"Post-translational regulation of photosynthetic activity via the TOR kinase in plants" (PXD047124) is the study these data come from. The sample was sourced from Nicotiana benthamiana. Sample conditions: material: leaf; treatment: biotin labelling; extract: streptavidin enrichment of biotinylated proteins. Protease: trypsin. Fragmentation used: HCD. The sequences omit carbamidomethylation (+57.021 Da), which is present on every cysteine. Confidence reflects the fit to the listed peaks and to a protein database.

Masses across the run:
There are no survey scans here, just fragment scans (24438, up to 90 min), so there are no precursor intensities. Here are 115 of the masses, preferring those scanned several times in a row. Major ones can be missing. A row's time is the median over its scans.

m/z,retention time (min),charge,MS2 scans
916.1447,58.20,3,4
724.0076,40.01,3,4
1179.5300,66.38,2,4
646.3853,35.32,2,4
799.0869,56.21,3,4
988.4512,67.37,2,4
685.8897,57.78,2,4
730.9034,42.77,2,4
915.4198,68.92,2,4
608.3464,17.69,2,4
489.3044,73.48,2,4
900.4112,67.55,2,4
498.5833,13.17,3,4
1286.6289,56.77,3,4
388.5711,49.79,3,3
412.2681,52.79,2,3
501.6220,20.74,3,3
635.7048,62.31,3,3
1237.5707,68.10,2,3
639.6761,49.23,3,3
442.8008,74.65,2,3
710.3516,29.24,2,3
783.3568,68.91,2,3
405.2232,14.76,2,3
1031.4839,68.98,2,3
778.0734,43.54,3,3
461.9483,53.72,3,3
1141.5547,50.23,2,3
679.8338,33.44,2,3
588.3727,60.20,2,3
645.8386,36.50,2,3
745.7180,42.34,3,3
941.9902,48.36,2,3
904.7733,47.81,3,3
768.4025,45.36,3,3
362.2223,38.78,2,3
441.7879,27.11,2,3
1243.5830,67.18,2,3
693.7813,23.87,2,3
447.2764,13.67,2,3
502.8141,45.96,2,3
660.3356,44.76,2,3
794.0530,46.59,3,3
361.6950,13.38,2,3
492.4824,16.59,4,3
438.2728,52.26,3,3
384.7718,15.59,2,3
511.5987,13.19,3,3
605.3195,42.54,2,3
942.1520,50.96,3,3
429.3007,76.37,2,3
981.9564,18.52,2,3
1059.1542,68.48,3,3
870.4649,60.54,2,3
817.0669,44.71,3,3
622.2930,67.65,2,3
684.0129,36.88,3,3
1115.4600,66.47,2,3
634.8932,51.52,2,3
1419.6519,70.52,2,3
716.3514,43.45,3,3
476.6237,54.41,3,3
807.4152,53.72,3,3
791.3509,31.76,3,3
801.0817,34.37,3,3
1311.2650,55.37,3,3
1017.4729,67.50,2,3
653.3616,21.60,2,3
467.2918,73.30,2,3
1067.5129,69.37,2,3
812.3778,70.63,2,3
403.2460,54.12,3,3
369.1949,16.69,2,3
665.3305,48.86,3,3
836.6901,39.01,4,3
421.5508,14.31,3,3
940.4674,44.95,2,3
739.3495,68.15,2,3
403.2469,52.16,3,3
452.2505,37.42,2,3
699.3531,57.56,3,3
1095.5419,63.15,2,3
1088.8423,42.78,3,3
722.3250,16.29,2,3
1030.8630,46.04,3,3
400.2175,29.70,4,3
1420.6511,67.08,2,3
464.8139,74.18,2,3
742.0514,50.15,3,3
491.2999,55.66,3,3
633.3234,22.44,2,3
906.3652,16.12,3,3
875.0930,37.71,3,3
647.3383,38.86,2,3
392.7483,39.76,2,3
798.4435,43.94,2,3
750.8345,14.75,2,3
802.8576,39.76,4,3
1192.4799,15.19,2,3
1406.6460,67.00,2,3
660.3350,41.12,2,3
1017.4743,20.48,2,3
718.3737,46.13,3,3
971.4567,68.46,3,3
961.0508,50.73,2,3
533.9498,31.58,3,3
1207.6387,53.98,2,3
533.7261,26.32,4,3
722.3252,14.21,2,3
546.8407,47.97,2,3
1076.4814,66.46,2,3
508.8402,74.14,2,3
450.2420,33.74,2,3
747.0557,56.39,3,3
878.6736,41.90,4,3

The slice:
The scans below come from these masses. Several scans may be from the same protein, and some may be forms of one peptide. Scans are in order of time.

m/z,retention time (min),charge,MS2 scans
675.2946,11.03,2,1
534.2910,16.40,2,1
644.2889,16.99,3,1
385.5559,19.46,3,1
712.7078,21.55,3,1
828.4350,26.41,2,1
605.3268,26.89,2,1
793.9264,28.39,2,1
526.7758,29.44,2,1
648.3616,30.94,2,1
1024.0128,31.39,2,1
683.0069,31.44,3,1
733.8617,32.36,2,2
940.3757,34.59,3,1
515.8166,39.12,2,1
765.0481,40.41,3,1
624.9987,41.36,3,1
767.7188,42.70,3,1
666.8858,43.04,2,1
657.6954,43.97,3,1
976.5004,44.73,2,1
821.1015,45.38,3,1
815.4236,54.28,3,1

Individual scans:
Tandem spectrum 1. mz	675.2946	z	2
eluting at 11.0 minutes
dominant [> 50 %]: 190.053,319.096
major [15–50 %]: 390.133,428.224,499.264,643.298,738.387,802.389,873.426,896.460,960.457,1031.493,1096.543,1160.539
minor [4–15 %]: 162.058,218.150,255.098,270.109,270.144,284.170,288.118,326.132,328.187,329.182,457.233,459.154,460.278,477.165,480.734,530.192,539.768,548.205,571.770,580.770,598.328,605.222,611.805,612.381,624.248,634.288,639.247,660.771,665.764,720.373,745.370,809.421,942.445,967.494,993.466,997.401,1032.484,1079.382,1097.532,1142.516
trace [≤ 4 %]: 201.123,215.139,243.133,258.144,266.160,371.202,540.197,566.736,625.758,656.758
Peak assignments:
284.170  y2+
371.202  y3+
428.224  y4+
499.264  y5+
598.328  y6+
745.370  y7+
802.389  y8+
873.426  y9+
960.457  y10+
480.734  y10++
1031.493  y11+
1160.539  y12+
580.770  y12++
190.053  b1+
319.096  b2+
390.133  b3+
477.165  b4+
548.205  b5+
605.222  b6+
266.160  y2-H2O+
738.387  y8-CH4SO+
809.421  y9-CH4SO+
896.460  y10-CH4SO+
942.445  y10-H2O+
967.494  y11-CH4SO+
1096.543  y12-CH4SO+
1142.516  y12-H2O+
571.770  y12-H2O++
255.098  b2-CH4SO+
326.132  b3-CH4SO+
459.154  b4-H2O+
530.192  b5-H2O+
162.058  a1+
643.298  precursor-CH4SO++
270.109  EAS-H2O internal
288.118  EAS internal
Proposed peptide: [Acetyl]-M[Oxidation]EASAGM[Oxidation]VAGSHK [secure]

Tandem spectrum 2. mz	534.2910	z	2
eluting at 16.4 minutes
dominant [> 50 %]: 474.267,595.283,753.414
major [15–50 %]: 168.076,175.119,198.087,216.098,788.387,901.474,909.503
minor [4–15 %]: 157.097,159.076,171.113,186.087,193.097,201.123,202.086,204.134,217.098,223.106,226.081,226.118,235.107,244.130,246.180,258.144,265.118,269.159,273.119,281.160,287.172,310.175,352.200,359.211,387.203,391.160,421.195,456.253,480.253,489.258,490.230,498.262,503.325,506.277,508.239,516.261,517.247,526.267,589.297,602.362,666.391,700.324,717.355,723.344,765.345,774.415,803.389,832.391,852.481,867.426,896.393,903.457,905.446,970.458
Peak assignments:
246.180  y2+
503.325  y5+
753.414  y7+
852.481  y8+
909.503  y9+
159.076  b2+
216.098  b3+
198.087  b3-H2O+
903.457  b10-H2O+
226.118  SGV-H2O internal
244.130  SGV internal
258.144  SAV internal
Proposed peptide: ASGVSYSAVVK [secure]

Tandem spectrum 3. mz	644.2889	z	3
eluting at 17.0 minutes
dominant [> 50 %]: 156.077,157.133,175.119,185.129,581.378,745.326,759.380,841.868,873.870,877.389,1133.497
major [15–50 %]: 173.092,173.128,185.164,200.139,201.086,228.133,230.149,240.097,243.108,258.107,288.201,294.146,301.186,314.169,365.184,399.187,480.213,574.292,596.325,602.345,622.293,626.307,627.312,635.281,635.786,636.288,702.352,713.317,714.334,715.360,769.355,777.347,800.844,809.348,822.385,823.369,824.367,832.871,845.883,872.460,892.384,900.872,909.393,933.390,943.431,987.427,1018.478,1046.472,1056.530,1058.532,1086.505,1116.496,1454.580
Peak assignments:
294.146  y2+
365.184  y3+
480.213  y4+
745.326  y12++
809.348  y13++
873.870  y14++
909.393  y15++
185.129  b2+
314.169  b3+
230.149  y2-CH4SO+
301.186  y3-CH4SO+
713.317  y12-CH4SO++
777.347  y13-CH4SO++
800.844  y13-NH3++
841.868  y14-CH4SO++
877.389  y15-CH4SO++
900.872  y15-NH3++
157.133  a2+
Proposed peptide: LAEQAERYDEM[Oxidation]VDAM[Oxidation]K [probable]

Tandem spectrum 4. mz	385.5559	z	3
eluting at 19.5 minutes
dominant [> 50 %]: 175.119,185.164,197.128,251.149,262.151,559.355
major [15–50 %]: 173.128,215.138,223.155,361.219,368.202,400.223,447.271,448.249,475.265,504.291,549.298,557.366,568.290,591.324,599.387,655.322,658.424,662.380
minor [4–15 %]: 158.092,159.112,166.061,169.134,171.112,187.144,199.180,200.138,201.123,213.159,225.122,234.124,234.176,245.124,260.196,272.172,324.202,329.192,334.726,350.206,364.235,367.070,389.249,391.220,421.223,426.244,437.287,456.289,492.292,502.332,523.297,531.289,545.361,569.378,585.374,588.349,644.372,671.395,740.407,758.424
Peak assignments:
175.119  y1+
262.151  y2+
361.219  y3+
448.249  y4+
549.298  y5+
662.380  y6+
400.223  y7++
158.092  y1-NH3+
245.124  y2-NH3+
531.289  y5-H2O+
644.372  y6-H2O+
391.220  y7-H2O++
225.122  b2-H2O+
475.265  b4-H2O+
588.349  b5-H2O+
215.138  a2+
364.235  ILH internal
Proposed peptide: EILHLTSVSR [secure]

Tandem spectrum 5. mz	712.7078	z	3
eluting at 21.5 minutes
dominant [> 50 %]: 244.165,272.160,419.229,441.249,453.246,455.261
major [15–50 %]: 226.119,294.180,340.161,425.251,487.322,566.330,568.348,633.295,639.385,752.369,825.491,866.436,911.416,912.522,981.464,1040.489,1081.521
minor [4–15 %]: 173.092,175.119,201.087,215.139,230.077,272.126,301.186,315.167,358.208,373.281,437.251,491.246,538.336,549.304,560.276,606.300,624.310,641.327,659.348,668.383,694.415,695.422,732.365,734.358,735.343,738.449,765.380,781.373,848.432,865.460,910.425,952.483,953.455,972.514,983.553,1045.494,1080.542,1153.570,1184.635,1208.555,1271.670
Peak assignments:
301.186  y3+
358.208  y4+
455.261  y5+
568.348  y6+
639.385  y7+
738.449  y8+
825.491  y9+
912.522  y10+
983.553  y11+
1184.635  y14+
1271.670  y15+
624.310  b6+
752.369  b7+
865.460  b8+
952.483  b9+
1153.570  b12+
606.300  b6-H2O+
734.358  b7-H2O+
735.343  b7-NH3+
848.432  b8-NH3+
315.167  LSGG internal
Proposed peptide: QHVSTAQLSGGSASSVALPGPGK [secure]

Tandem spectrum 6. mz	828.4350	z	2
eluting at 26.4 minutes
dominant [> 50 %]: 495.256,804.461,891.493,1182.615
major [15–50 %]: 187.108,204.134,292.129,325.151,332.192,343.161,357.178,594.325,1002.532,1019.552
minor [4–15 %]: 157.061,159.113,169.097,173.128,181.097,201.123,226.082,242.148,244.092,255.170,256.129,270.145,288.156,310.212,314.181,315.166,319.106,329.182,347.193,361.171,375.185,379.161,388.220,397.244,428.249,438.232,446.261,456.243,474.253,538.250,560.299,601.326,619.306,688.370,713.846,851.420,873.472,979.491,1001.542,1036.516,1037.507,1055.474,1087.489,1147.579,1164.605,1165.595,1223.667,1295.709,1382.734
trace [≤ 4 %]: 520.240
Peak assignments:
204.134  y2+
332.192  y3+
495.256  y4+
594.325  y5+
804.461  y7+
891.493  y8+
1019.552  y9+
1182.615  y10+
1295.709  y11+
1382.734  y12+
187.108  b2+
361.171  b4+
474.253  b5+
314.181  y3-H2O+
315.166  y3-NH3+
1001.542  y9-H2O+
1002.532  y9-NH3+
1164.605  y10-H2O+
1165.595  y10-NH3+
169.097  b2-H2O+
256.129  b3-H2O+
343.161  b4-H2O+
456.243  b5-H2O+
619.306  b6-H2O+
159.113  a2+
446.261  a5+
173.128  SI-CO internal
201.123  SI internal
270.145  SSI-H2O internal
288.156  SSI internal
292.129  YQ internal
310.212  PIV internal
375.185  SSSI internal
379.161  YQS internal
397.244  SPIV internal
Proposed peptide: VSSSIYQSPIVYQGK [favoured]

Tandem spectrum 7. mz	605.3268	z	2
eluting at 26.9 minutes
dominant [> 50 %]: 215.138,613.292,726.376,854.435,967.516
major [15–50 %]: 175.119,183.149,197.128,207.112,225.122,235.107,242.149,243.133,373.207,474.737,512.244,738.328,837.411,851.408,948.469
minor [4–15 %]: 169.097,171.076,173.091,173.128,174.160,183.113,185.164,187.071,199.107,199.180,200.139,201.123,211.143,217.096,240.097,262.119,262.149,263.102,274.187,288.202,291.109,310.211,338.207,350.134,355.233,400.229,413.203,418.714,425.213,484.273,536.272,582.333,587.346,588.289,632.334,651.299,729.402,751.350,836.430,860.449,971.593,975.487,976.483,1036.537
Peak assignments:
175.119  y1+
262.149  y2+
425.213  y3+
512.244  y4+
613.292  y5+
726.376  y6+
854.435  y7+
967.516  y8+
243.133  b2+
484.273  b4+
836.430  y7-H2O+
837.411  y7-NH3+
418.714  y7-H2O++
225.122  b2-H2O+
338.207  b3-H2O+
215.138  a2+
242.149  LQ internal
355.233  ILQ internal
Proposed peptide: EILQLTSYSR [secure]

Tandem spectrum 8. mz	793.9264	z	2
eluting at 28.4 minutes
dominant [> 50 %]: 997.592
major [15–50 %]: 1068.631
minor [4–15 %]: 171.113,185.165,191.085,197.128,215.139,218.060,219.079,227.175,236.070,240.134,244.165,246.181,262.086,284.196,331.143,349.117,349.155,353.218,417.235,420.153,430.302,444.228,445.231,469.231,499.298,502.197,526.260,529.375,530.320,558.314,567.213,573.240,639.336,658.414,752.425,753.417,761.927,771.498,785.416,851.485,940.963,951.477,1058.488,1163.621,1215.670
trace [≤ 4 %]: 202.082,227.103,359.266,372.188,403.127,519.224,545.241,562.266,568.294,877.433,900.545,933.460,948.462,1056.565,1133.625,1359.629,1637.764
Peak assignments:
246.181  y2+
359.266  y3+
430.302  y4+
529.375  y5+
658.414  y6+
771.498  y7+
900.545  y8+
997.592  y9+
499.298  y9++
1068.631  y10+
1215.670  y11+
171.113  b2+
372.188  b4+
519.224  b5+
1058.488  b10+
240.134  b3-H2O+
502.197  b5-NH3+
526.260  b6-CH4SO+
573.240  b6-NH3+
761.927  precursor-CH4SO++
785.416  precursor-NH3++
191.085  M[Oxidation]A-CO internal
202.082  SN internal
219.079  M[Oxidation]A internal
227.103  PE internal
262.086  NM[Oxidation] internal
284.196  VAI internal
349.117  SNM[Oxidation] internal
420.153  ASNM[Oxidation] internal
469.231  PELE internal
568.294  PELEV internal
639.336  PELEVA internal
Proposed peptide: VASNM[Oxidation]APELEVAIVK [secure]

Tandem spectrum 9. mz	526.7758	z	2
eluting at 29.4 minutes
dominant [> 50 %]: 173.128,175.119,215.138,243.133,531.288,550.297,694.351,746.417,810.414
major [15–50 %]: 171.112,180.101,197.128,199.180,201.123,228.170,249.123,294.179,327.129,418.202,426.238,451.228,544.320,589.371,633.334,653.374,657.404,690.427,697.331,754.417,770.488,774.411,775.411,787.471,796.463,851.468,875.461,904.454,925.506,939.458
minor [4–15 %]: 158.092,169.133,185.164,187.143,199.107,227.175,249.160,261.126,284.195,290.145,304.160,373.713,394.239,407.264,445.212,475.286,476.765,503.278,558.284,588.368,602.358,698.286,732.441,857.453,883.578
Peak assignments:
175.119  y1+
304.160  y2+
451.228  y3+
550.297  y4+
697.331  y5+
810.414  y6+
939.458  y7+
243.133  b2+
158.092  y1-NH3+
633.334  y5-CH4SO+
746.417  y6-CH4SO+
875.461  y7-CH4SO+
215.138  a2+
Proposed peptide: LELM[Oxidation]VFER [secure]

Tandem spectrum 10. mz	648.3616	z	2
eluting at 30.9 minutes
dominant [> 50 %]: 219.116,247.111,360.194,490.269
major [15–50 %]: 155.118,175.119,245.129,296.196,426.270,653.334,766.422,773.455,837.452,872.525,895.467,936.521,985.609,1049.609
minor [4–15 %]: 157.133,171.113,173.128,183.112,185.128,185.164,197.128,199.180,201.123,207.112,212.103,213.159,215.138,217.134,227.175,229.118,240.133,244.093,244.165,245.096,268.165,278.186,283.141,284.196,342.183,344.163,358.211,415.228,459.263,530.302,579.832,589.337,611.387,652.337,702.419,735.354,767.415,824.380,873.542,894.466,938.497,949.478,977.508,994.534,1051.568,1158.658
Peak assignments:
490.269  y4+
653.334  y5+
766.422  y6+
837.452  y7+
936.521  y8+
1049.609  y9+
247.111  b2+
360.194  b3+
459.263  b4+
530.302  b5+
426.270  y4-CH4SO+
589.337  y5-CH4SO+
702.419  y6-CH4SO+
773.455  y7-CH4SO+
872.525  y8-CH4SO+
985.609  y9-CH4SO+
183.112  b2-CH4SO+
296.196  b3-CH4SO+
342.183  b3-H2O+
219.116  a2+
157.133  AL-CO internal
171.113  VA internal
185.128  AL internal
185.164  VL-CO internal
213.159  VL internal
245.096  PM[Oxidation] internal
284.196  LVA internal
344.163  PM[Oxidation]V internal
Proposed peptide: M[Oxidation]VLVALYPM[Oxidation]VK [secure]

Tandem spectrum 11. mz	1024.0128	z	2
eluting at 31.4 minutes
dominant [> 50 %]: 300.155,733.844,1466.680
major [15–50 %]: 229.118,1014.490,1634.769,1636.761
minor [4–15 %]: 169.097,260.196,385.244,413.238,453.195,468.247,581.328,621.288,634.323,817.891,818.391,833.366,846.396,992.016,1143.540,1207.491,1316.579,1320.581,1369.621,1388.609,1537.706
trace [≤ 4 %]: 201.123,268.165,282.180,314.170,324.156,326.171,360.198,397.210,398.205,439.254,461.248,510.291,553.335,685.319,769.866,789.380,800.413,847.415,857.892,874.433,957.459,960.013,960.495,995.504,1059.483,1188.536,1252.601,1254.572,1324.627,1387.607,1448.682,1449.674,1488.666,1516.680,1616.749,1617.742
Peak assignments:
260.196  y2+
634.323  y5+
846.396  y7+
1014.490  y9+
1143.540  y10+
1369.621  y12+
685.319  y12++
1466.680  y13+
733.844  y13++
1537.706  y14+
1634.769  y15+
817.891  y15++
874.433  y16++
229.118  b2+
300.155  b3+
413.238  b4+
510.291  b5+
581.328  b6+
1254.572  y11-H2O+
1448.682  y13-H2O+
1616.749  y15-H2O+
1617.742  y15-NH3+
201.123  a2+
385.244  a4+
553.335  a6+
169.097  PA internal
282.180  ALP internal
314.170  EAL internal
324.156  PPE internal
453.195  PPEE internal
621.288  PAPPEE internal
818.391  y15++ isotope
1449.674  y13-H2O+ isotope
Proposed peptide: VEALPAPPEEPAPDMNEIK [probable]
Probably co-isolated: AFNPTQAEETYSM[Oxidation]VTANR, 2+, precursor 1023.47. Ions: y3+ 360.198, y4+ 461.248, y11+ 1316.579, y12+ 1387.607

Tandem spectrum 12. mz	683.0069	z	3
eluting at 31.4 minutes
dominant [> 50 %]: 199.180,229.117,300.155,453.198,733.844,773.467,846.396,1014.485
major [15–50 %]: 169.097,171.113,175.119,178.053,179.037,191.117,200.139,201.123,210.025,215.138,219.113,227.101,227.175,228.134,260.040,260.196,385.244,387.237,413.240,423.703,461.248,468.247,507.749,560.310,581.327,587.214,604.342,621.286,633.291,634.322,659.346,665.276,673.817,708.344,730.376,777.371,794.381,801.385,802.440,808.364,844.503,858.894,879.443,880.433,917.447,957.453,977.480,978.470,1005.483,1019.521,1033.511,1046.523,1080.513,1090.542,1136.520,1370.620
Same neutral mass as scan 11, at another charge and at about the same time. Shared peaks include that scan's b3+, b4+, b6+, y2+, y5+, y7+, y9+ and y13++.
Peak assignments:
260.196  y2+
634.322  y5+
846.396  y7+
423.703  y7++
917.447  y8+
1014.485  y9+
507.749  y9++
733.844  y13++
229.117  b2+
300.155  b3+
413.240  b4+
581.327  b6+
1033.511  b10+
201.123  a2+
385.244  a4+
453.198  PPEE internal
587.214  PDMNE internal
621.286  PAPPEE internal
Proposed peptide: VEALPAPPEEPAPDMNEIK [secure]

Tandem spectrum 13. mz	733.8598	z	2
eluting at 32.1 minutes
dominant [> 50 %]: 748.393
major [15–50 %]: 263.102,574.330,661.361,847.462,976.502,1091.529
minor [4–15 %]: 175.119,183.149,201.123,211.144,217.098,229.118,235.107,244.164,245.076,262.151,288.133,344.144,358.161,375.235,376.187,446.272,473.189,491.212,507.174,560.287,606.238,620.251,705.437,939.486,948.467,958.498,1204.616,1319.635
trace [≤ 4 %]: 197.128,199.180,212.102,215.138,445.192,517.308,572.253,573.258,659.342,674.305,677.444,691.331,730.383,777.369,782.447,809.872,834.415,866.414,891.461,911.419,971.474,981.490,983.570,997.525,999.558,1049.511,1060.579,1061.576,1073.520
Peak assignments:
175.119  y1+
262.151  y2+
375.235  y3+
446.272  y4+
517.308  y5+
574.330  y6+
661.361  y7+
748.393  y8+
847.462  y9+
976.502  y10+
1091.529  y11+
1204.616  y12+
1319.635  y13+
263.102  b2+
376.187  b3+
491.212  b4+
620.251  b5+
730.383  y8-H2O+
958.498  y10-H2O+
1073.520  y11-H2O+
235.107  a2+
201.123  LS internal
229.118  DL internal
245.076  DE internal
344.144  DLD internal
358.161  LDE internal
473.189  DLDE internal
Proposed peptide: FDLDEVSSGAALSR [secure]

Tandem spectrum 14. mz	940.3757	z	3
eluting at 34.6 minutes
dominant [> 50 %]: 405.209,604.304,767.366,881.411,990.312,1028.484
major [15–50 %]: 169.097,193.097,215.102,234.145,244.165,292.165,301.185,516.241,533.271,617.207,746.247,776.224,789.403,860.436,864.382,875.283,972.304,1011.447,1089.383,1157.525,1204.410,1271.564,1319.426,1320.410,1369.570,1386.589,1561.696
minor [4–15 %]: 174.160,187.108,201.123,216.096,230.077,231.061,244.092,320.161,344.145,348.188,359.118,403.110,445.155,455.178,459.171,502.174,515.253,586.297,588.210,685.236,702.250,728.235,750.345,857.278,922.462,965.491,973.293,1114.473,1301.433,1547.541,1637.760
Peak assignments:
234.145  y2+
348.188  y3+
405.209  y4+
533.271  y5+
604.304  y6+
767.366  y7+
881.411  y8+
1028.484  y9+
1157.525  y10+
1271.564  y11+
1386.589  y12+
750.345  y13++
215.102  b2+
502.174  b5+
617.207  b6+
746.247  b7+
875.283  b8+
990.312  b9+
1089.383  b10+
1204.410  b11+
1319.426  b12+
1547.541  b14+
515.253  y5-H2O+
516.241  y5-NH3+
586.297  y6-H2O+
864.382  y8-NH3+
1011.447  y9-NH3+
1369.570  y12-NH3+
728.235  b7-H2O+
857.278  b8-H2O+
972.304  b9-H2O+
1301.433  b12-H2O+
187.108  a2+
216.096  NE-CO internal
230.077  DN internal
231.061  DD internal
244.092  NE internal
344.145  EDV internal
359.118  DNE internal
403.110  DGDD internal
445.155  DVDD internal
459.171  EDVD internal
Proposed peptide: VDGDDDEEDVDDIDNEFNYAQGNSK selected as M+1 [secure]

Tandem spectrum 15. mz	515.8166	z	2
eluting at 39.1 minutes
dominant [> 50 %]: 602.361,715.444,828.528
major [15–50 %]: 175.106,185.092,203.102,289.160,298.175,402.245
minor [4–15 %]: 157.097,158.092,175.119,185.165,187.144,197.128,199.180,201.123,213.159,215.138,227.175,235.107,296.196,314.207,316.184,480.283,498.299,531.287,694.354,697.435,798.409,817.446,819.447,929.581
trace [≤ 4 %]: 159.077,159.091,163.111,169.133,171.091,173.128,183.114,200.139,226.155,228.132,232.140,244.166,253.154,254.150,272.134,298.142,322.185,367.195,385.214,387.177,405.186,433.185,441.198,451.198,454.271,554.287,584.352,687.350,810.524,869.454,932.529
Peak assignments:
175.119  y1+
232.140  y2+
289.160  y3+
402.245  y4+
602.361  y6+
715.444  y7+
828.528  y8+
929.581  y9+
203.102  b2+
316.184  b3+
158.092  y1-NH3+
272.134  y3-NH3+
385.214  y4-NH3+
584.352  y6-H2O+
697.435  y7-H2O+
810.524  y8-H2O+
185.092  b2-H2O+
298.175  b3-H2O+
175.106  a2+
173.128  LS-CO internal
183.114  LS-H2O internal
187.144  TL-CO internal
197.128  TL-H2O internal
199.180  LL-CO internal
201.123  LS internal
215.138  TL internal
227.175  LL internal
228.132  LGG internal
296.196  LLS-H2O internal
314.207  LLS internal
Proposed peptide: TTLLSLLGGR [secure]

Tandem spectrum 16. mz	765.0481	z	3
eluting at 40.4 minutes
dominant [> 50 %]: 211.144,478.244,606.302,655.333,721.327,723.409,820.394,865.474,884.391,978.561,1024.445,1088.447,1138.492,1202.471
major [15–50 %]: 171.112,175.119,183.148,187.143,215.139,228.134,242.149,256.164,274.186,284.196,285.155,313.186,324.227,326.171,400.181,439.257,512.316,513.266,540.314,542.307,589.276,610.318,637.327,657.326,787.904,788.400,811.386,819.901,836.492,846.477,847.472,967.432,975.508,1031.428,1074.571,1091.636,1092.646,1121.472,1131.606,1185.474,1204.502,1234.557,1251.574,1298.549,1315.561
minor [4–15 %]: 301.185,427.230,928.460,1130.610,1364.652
Peak assignments:
175.119  y1+
274.186  y2+
478.244  y4+
606.302  y5+
721.327  y6+
884.391  y7+
1031.428  y8+
1088.447  y9+
1315.561  y11+
819.901  y14++
256.164  b3+
313.186  b4+
427.230  b6+
540.314  b7+
655.333  b8+
865.474  b10+
978.561  b11+
1091.636  b12+
542.307  y5-CH4SO+
589.276  y5-NH3+
657.326  y6-CH4SO+
820.394  y7-CH4SO+
967.432  y8-CH4SO+
1024.445  y9-CH4SO+
1138.492  y10-CH4SO+
1185.474  y10-NH3+
1251.574  y11-CH4SO+
1298.549  y11-NH3+
1364.652  y12-CH4SO+
787.904  y14-CH4SO++
811.386  y14-NH3++
637.327  b8-H2O+
847.472  b10-H2O+
512.316  a7+
171.112  LG internal
183.148  PL-CO internal
211.144  PL internal
228.134  LN internal
242.149  ALG internal
285.155  LNG internal
324.227  PLL internal
326.171  LDP internal
439.257  LDPL internal
788.400  y14-CH4SO++ isotope
1092.646  b12+ isotope
Proposed peptide: AALGGGLDPLLLNGM[Oxidation]YDQGM[Oxidation]VR [secure]

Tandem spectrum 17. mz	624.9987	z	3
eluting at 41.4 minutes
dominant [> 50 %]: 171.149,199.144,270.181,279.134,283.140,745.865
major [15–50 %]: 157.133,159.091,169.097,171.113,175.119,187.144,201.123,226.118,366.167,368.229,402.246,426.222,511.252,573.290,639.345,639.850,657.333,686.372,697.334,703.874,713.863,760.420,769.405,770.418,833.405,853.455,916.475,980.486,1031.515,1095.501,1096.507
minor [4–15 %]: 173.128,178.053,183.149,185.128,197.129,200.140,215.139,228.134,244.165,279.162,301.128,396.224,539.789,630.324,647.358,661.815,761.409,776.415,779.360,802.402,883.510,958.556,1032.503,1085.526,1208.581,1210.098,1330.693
Peak assignments:
175.119  y1+
426.222  y3+
573.290  y4+
686.372  y5+
833.405  y6+
980.486  y7+
1095.501  y8+
1208.581  y9+
661.815  y10++
697.334  y11++
745.865  y12++
802.402  y13++
199.144  b2+
270.181  b3+
769.405  y6-CH4SO+
916.475  y7-CH4SO+
713.863  y12-CH4SO++
171.149  a2+
283.140  PAN internal
396.224  LPAN internal
511.252  PANLD internal
1096.507  y8+ isotope
Proposed peptide: VVALPANLDFM[Oxidation]IFNHR [secure]

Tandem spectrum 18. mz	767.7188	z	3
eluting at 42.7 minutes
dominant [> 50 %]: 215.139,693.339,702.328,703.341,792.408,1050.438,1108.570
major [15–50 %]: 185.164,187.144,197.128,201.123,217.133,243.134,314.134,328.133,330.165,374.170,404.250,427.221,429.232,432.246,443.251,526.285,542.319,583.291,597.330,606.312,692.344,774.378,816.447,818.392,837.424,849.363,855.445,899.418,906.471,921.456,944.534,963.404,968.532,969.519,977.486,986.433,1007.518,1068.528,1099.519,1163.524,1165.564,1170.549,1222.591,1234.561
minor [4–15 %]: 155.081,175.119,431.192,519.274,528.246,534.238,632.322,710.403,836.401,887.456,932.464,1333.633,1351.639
Peak assignments:
534.238  y4+
702.328  y6+
849.363  y7+
963.404  y8+
1050.438  y9+
1163.524  y10+
1234.561  y11+
1333.633  y12+
215.139  b2+
443.251  b4+
542.319  b5+
855.445  b8+
968.532  b9+
1099.519  y10-CH4SO+
921.456  y17-NH3++
197.128  b2-H2O+
837.424  b8-H2O+
187.144  a2+
314.134  PSE internal
330.165  TLD internal
427.221  PSEL internal
429.232  TLDV internal
526.285  PSELV internal
Proposed peptide: ITLDVPSELVALSNM[Oxidation]PAEEEK [probable]

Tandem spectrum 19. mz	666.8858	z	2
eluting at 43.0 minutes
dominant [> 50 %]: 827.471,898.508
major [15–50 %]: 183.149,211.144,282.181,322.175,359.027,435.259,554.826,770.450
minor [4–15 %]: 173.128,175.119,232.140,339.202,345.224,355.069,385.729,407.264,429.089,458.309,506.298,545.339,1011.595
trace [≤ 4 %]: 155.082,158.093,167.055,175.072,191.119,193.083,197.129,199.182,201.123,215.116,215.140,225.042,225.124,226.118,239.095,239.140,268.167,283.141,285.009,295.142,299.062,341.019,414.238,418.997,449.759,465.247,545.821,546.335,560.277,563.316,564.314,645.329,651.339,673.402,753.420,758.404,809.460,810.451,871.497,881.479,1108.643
Peak assignments:
175.119  y1+
232.140  y2+
345.224  y3+
458.309  y4+
545.339  y5+
673.402  y6+
770.450  y7+
385.729  y7++
827.471  y8+
414.238  y8++
898.508  y9+
449.759  y9++
1011.595  y10+
1108.643  y11+
554.826  y11++
225.124  b2+
322.175  b3+
435.259  b4+
506.298  b5+
563.316  b6+
158.093  y1-NH3+
215.116  y2-NH3+
753.420  y7-NH3+
809.460  y8-H2O+
810.451  y8-NH3+
881.479  y9-NH3+
545.821  y11-H2O++
197.129  a2+
407.264  a4+
155.082  GP internal
173.128  SI-CO internal
183.149  IP-CO internal
201.123  SI internal
211.144  IP internal
226.118  PQ internal
282.181  PLA internal
283.141  GPQ internal
339.202  PLAG internal
564.314  PLAGPQ internal
Proposed peptide: [Gln->pyro-Glu]-QIPLAGPQSIIGR [secure]

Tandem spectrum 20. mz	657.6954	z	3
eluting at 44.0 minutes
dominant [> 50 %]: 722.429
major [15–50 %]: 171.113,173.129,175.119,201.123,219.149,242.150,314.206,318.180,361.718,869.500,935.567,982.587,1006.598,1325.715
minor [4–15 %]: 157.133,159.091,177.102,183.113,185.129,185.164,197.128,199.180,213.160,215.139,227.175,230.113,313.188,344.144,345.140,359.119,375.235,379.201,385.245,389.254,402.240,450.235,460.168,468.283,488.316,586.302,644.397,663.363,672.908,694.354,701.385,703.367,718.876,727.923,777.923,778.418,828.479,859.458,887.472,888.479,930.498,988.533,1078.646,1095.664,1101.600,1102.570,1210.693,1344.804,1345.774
Peak assignments:
175.119  y1+
375.235  y3+
488.316  y4+
313.188  y5++
722.429  y6+
361.718  y6++
869.500  y7+
982.587  y8+
1095.664  y9+
1210.693  y10+
1325.715  y11+
663.363  y11++
777.923  y13++
171.113  b2+
318.180  b3+
1102.570  b10+
1078.646  y9-NH3+
718.876  y12-NH3++
197.128  LT-H2O internal
199.180  IL-CO internal
215.139  LT internal
227.175  IL internal
230.113  TQ internal
344.144  DDI internal
345.140  TQD internal
359.119  QDD internal
460.168  TQDD internal
778.418  y13++ isotope
Proposed peptide: IGFVTQDDILFPHLTVR [secure]
Probably co-isolated: SLLALQGPLAAPVLQHLTK, 3+, precursor 657.40. Ions: b2+ 201.123, b3+ 314.206, b4+ 385.245, y8+ 935.567, y9+ 1006.598, y13+ 1344.804

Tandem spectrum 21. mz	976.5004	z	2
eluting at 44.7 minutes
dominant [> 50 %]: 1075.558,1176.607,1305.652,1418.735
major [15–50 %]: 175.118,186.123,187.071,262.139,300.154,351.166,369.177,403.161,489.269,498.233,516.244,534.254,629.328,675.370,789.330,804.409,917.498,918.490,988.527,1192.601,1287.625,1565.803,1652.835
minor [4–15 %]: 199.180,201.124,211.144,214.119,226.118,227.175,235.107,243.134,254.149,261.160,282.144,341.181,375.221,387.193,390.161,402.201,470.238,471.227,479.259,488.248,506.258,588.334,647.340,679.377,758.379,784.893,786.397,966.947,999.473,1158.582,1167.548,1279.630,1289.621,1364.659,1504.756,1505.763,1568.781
Peak assignments:
262.139  y2+
375.221  y3+
489.269  y4+
588.334  y5+
675.370  y6+
804.409  y7+
917.498  y8+
988.527  y9+
1075.558  y10+
1176.607  y11+
1305.652  y12+
1418.735  y13+
1565.803  y14+
1652.835  y15+
187.071  b2+
300.154  b3+
387.193  b4+
534.254  b5+
647.340  b6+
1364.659  b13+
786.397  y7-H2O+
1287.625  y12-H2O+
282.144  b3-H2O+
369.177  b4-H2O+
516.244  b5-H2O+
629.328  b6-H2O+
758.379  b7-H2O+
506.258  a5+
186.123  VN-CO internal
201.124  LS internal
214.119  VN internal
235.107  SF internal
243.134  LE internal
261.160  FL internal
Proposed peptide: EGLSFLETSALESVNIDK [secure]

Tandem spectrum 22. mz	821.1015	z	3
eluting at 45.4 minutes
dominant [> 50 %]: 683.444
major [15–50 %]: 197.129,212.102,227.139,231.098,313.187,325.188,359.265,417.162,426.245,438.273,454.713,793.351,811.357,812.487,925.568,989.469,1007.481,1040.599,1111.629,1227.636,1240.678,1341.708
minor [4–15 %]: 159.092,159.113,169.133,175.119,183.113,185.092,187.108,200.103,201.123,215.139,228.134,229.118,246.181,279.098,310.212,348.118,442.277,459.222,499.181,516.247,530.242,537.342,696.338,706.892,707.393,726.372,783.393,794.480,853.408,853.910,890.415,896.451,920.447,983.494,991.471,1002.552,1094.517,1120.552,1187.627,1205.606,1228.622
Peak assignments:
246.181  y2+
359.265  y3+
683.444  y6+
812.487  y7+
925.568  y8+
1040.599  y9+
1111.629  y10+
1240.678  y11+
200.103  b2+
313.187  b3+
696.338  b6+
811.357  b7+
1007.481  b9+
794.480  y7-H2O+
459.222  b4-NH3+
516.247  b5-NH3+
793.351  b7-H2O+
989.469  b9-H2O+
169.133  PV-CO internal
197.129  PV internal
201.123  DL-CO internal
212.102  PN internal
215.139  LT internal
228.134  NI internal
229.118  DL internal
231.098  TE internal
279.098  YD internal
310.212  PVL internal
325.188  PNI internal
417.162  TEAD internal
438.273  PNII internal
499.181  YGYD internal
537.342  PNIIV internal
Proposed peptide: QALYGYDPVLTEADLEPNIIVK [secure]

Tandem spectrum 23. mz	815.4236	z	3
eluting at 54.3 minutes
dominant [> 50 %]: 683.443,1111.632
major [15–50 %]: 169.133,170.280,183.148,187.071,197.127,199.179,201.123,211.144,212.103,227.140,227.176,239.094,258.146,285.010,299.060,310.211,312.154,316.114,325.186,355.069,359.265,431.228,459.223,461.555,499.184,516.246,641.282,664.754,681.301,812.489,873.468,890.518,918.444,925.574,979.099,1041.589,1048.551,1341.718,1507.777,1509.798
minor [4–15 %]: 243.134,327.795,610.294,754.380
Against scan 22, the neutral mass is about 17.03 Da lighter. Recurring here: that scan's y3+, y6+, y7+, y8+ and y10+.
Peak assignments:
359.265  y3+
683.443  y6+
812.489  y7+
925.574  y8+
1111.632  y10+
1341.718  y12+
459.223  b4+
516.246  b5+
431.228  a4+
310.211  PVL internal
312.154  DPV internal
316.114  EAD internal
325.186  PNI internal
499.184  YGYD internal
Proposed peptide: [Gln->pyro-Glu]-QALYGYDPVLTEADLEPNIIVK [probable]

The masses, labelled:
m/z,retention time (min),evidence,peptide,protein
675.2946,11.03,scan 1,[Acetyl]-M[Oxidation]EASAGM[Oxidation]VAGSHK,Cellulose synthase (A0A1U7VPJ1)
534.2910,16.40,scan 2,ASGVSYSAVVK,Ribonuclease UK114 (A0A1U7VKW8)
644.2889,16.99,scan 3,LAEQAERYDEM[Oxidation]VDAM[Oxidation]K,a variant or close relative of 14-3-3-like protein C (P93343)
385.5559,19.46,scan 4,EILHLTSVSR,Clathrin assembly protein At2g25430 (A0A1U7UY85)
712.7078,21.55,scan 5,QHVSTAQLSGGSASSVALPGPGK,Clathrin assembly protein At2g25430 (A0A1U7UY85)
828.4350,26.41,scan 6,VSSSIYQSPIVYQGK (uncertain),-
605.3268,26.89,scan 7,EILQLTSYSR,a variant or close relative of Clathrin assembly protein At2g25430 (A0A1U7UY85)
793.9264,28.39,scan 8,VASNM[Oxidation]APELEVAIVK,Clathrin assembly protein At2g25430 (A0A1U7UY85)
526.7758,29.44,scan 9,LELM[Oxidation]VFER,Clathrin assembly protein At2g25430 (A0A1U7UY85)
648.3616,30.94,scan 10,M[Oxidation]VLVALYPM[Oxidation]VK,Clathrin assembly protein At2g25430 (A0A1U7UY85)
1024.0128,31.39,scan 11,VEALPAPPEEPAPDMNEIK,Clathrin assembly protein At2g25430 (A0A1U7UY85)
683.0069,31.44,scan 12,VEALPAPPEEPAPDMNEIK,Clathrin assembly protein At2g25430 (A0A1U7UY85)
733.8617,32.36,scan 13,FDLDEVSSGAALSR,ABC transporter G family member 22-like isoform X1 (A0A1U7YDB4)
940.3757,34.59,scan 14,VDGDDDEEDVDDIDNEFNYAQGNSK selected as M+1,Cellulose synthase (A0A1U7VPJ1)
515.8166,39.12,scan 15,TTLLSLLGGR,ABC transporter G family member 22-like isoform X1 (A0A1U7YDB4)
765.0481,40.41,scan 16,AALGGGLDPLLLNGM[Oxidation]YDQGM[Oxidation]VR,Clathrin assembly protein At2g25430 (A0A1U7UY85)
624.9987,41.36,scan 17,VVALPANLDFM[Oxidation]IFNHR,Membrane magnesium transporter (A0A1U7Y1B1)
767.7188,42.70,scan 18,ITLDVPSELVALSNM[Oxidation]PAEEEK,a variant or close relative of Aminopeptidase (A0A1U7YUA0)
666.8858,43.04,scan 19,[Gln->pyro-Glu]-QIPLAGPQSIIGR,Superoxide dismutase [Cu-Zn] (A0A1U7XJM1)
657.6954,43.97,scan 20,IGFVTQDDILFPHLTVR,ABC transporter G family member 22-like isoform X1 (A0A1U7YDB4)
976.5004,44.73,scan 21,EGLSFLETSALESVNIDK,Ras-related protein Rab2BV-like (A0A1U7XUY9)
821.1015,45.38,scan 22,QALYGYDPVLTEADLEPNIIVK,Cellulose synthase (A0A1U7VPJ1)
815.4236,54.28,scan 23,[Gln->pyro-Glu]-QALYGYDPVLTEADLEPNIIVK,Cellulose synthase (A0A1U7VPJ1)

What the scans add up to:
- Scans 1, 14, 22 and 23: 3 peptides of Cellulose synthase (LOC104219343, A0A1U7VPJ1, Nicotiana sylvestris). These scans cover residues 1-13, 97-121 and 643-664 of its 1085 residues.
- Scans 4, 5, 7, 8, 9, 10, 11, 12 and 16: 8 peptides of Clathrin assembly protein At2g25430 (LOC104211728, A0A1U7UY85, Nicotiana sylvestris) or of its close relatives.
- Scans 13, 15 and 20: 3 peptides of ABC transporter G family member 22-like isoform X1 (LOC104243313, A0A1U7YDB4, Nicotiana sylvestris). These scans cover residues 80-93, 196-205 and 229-245 of its 744 residues.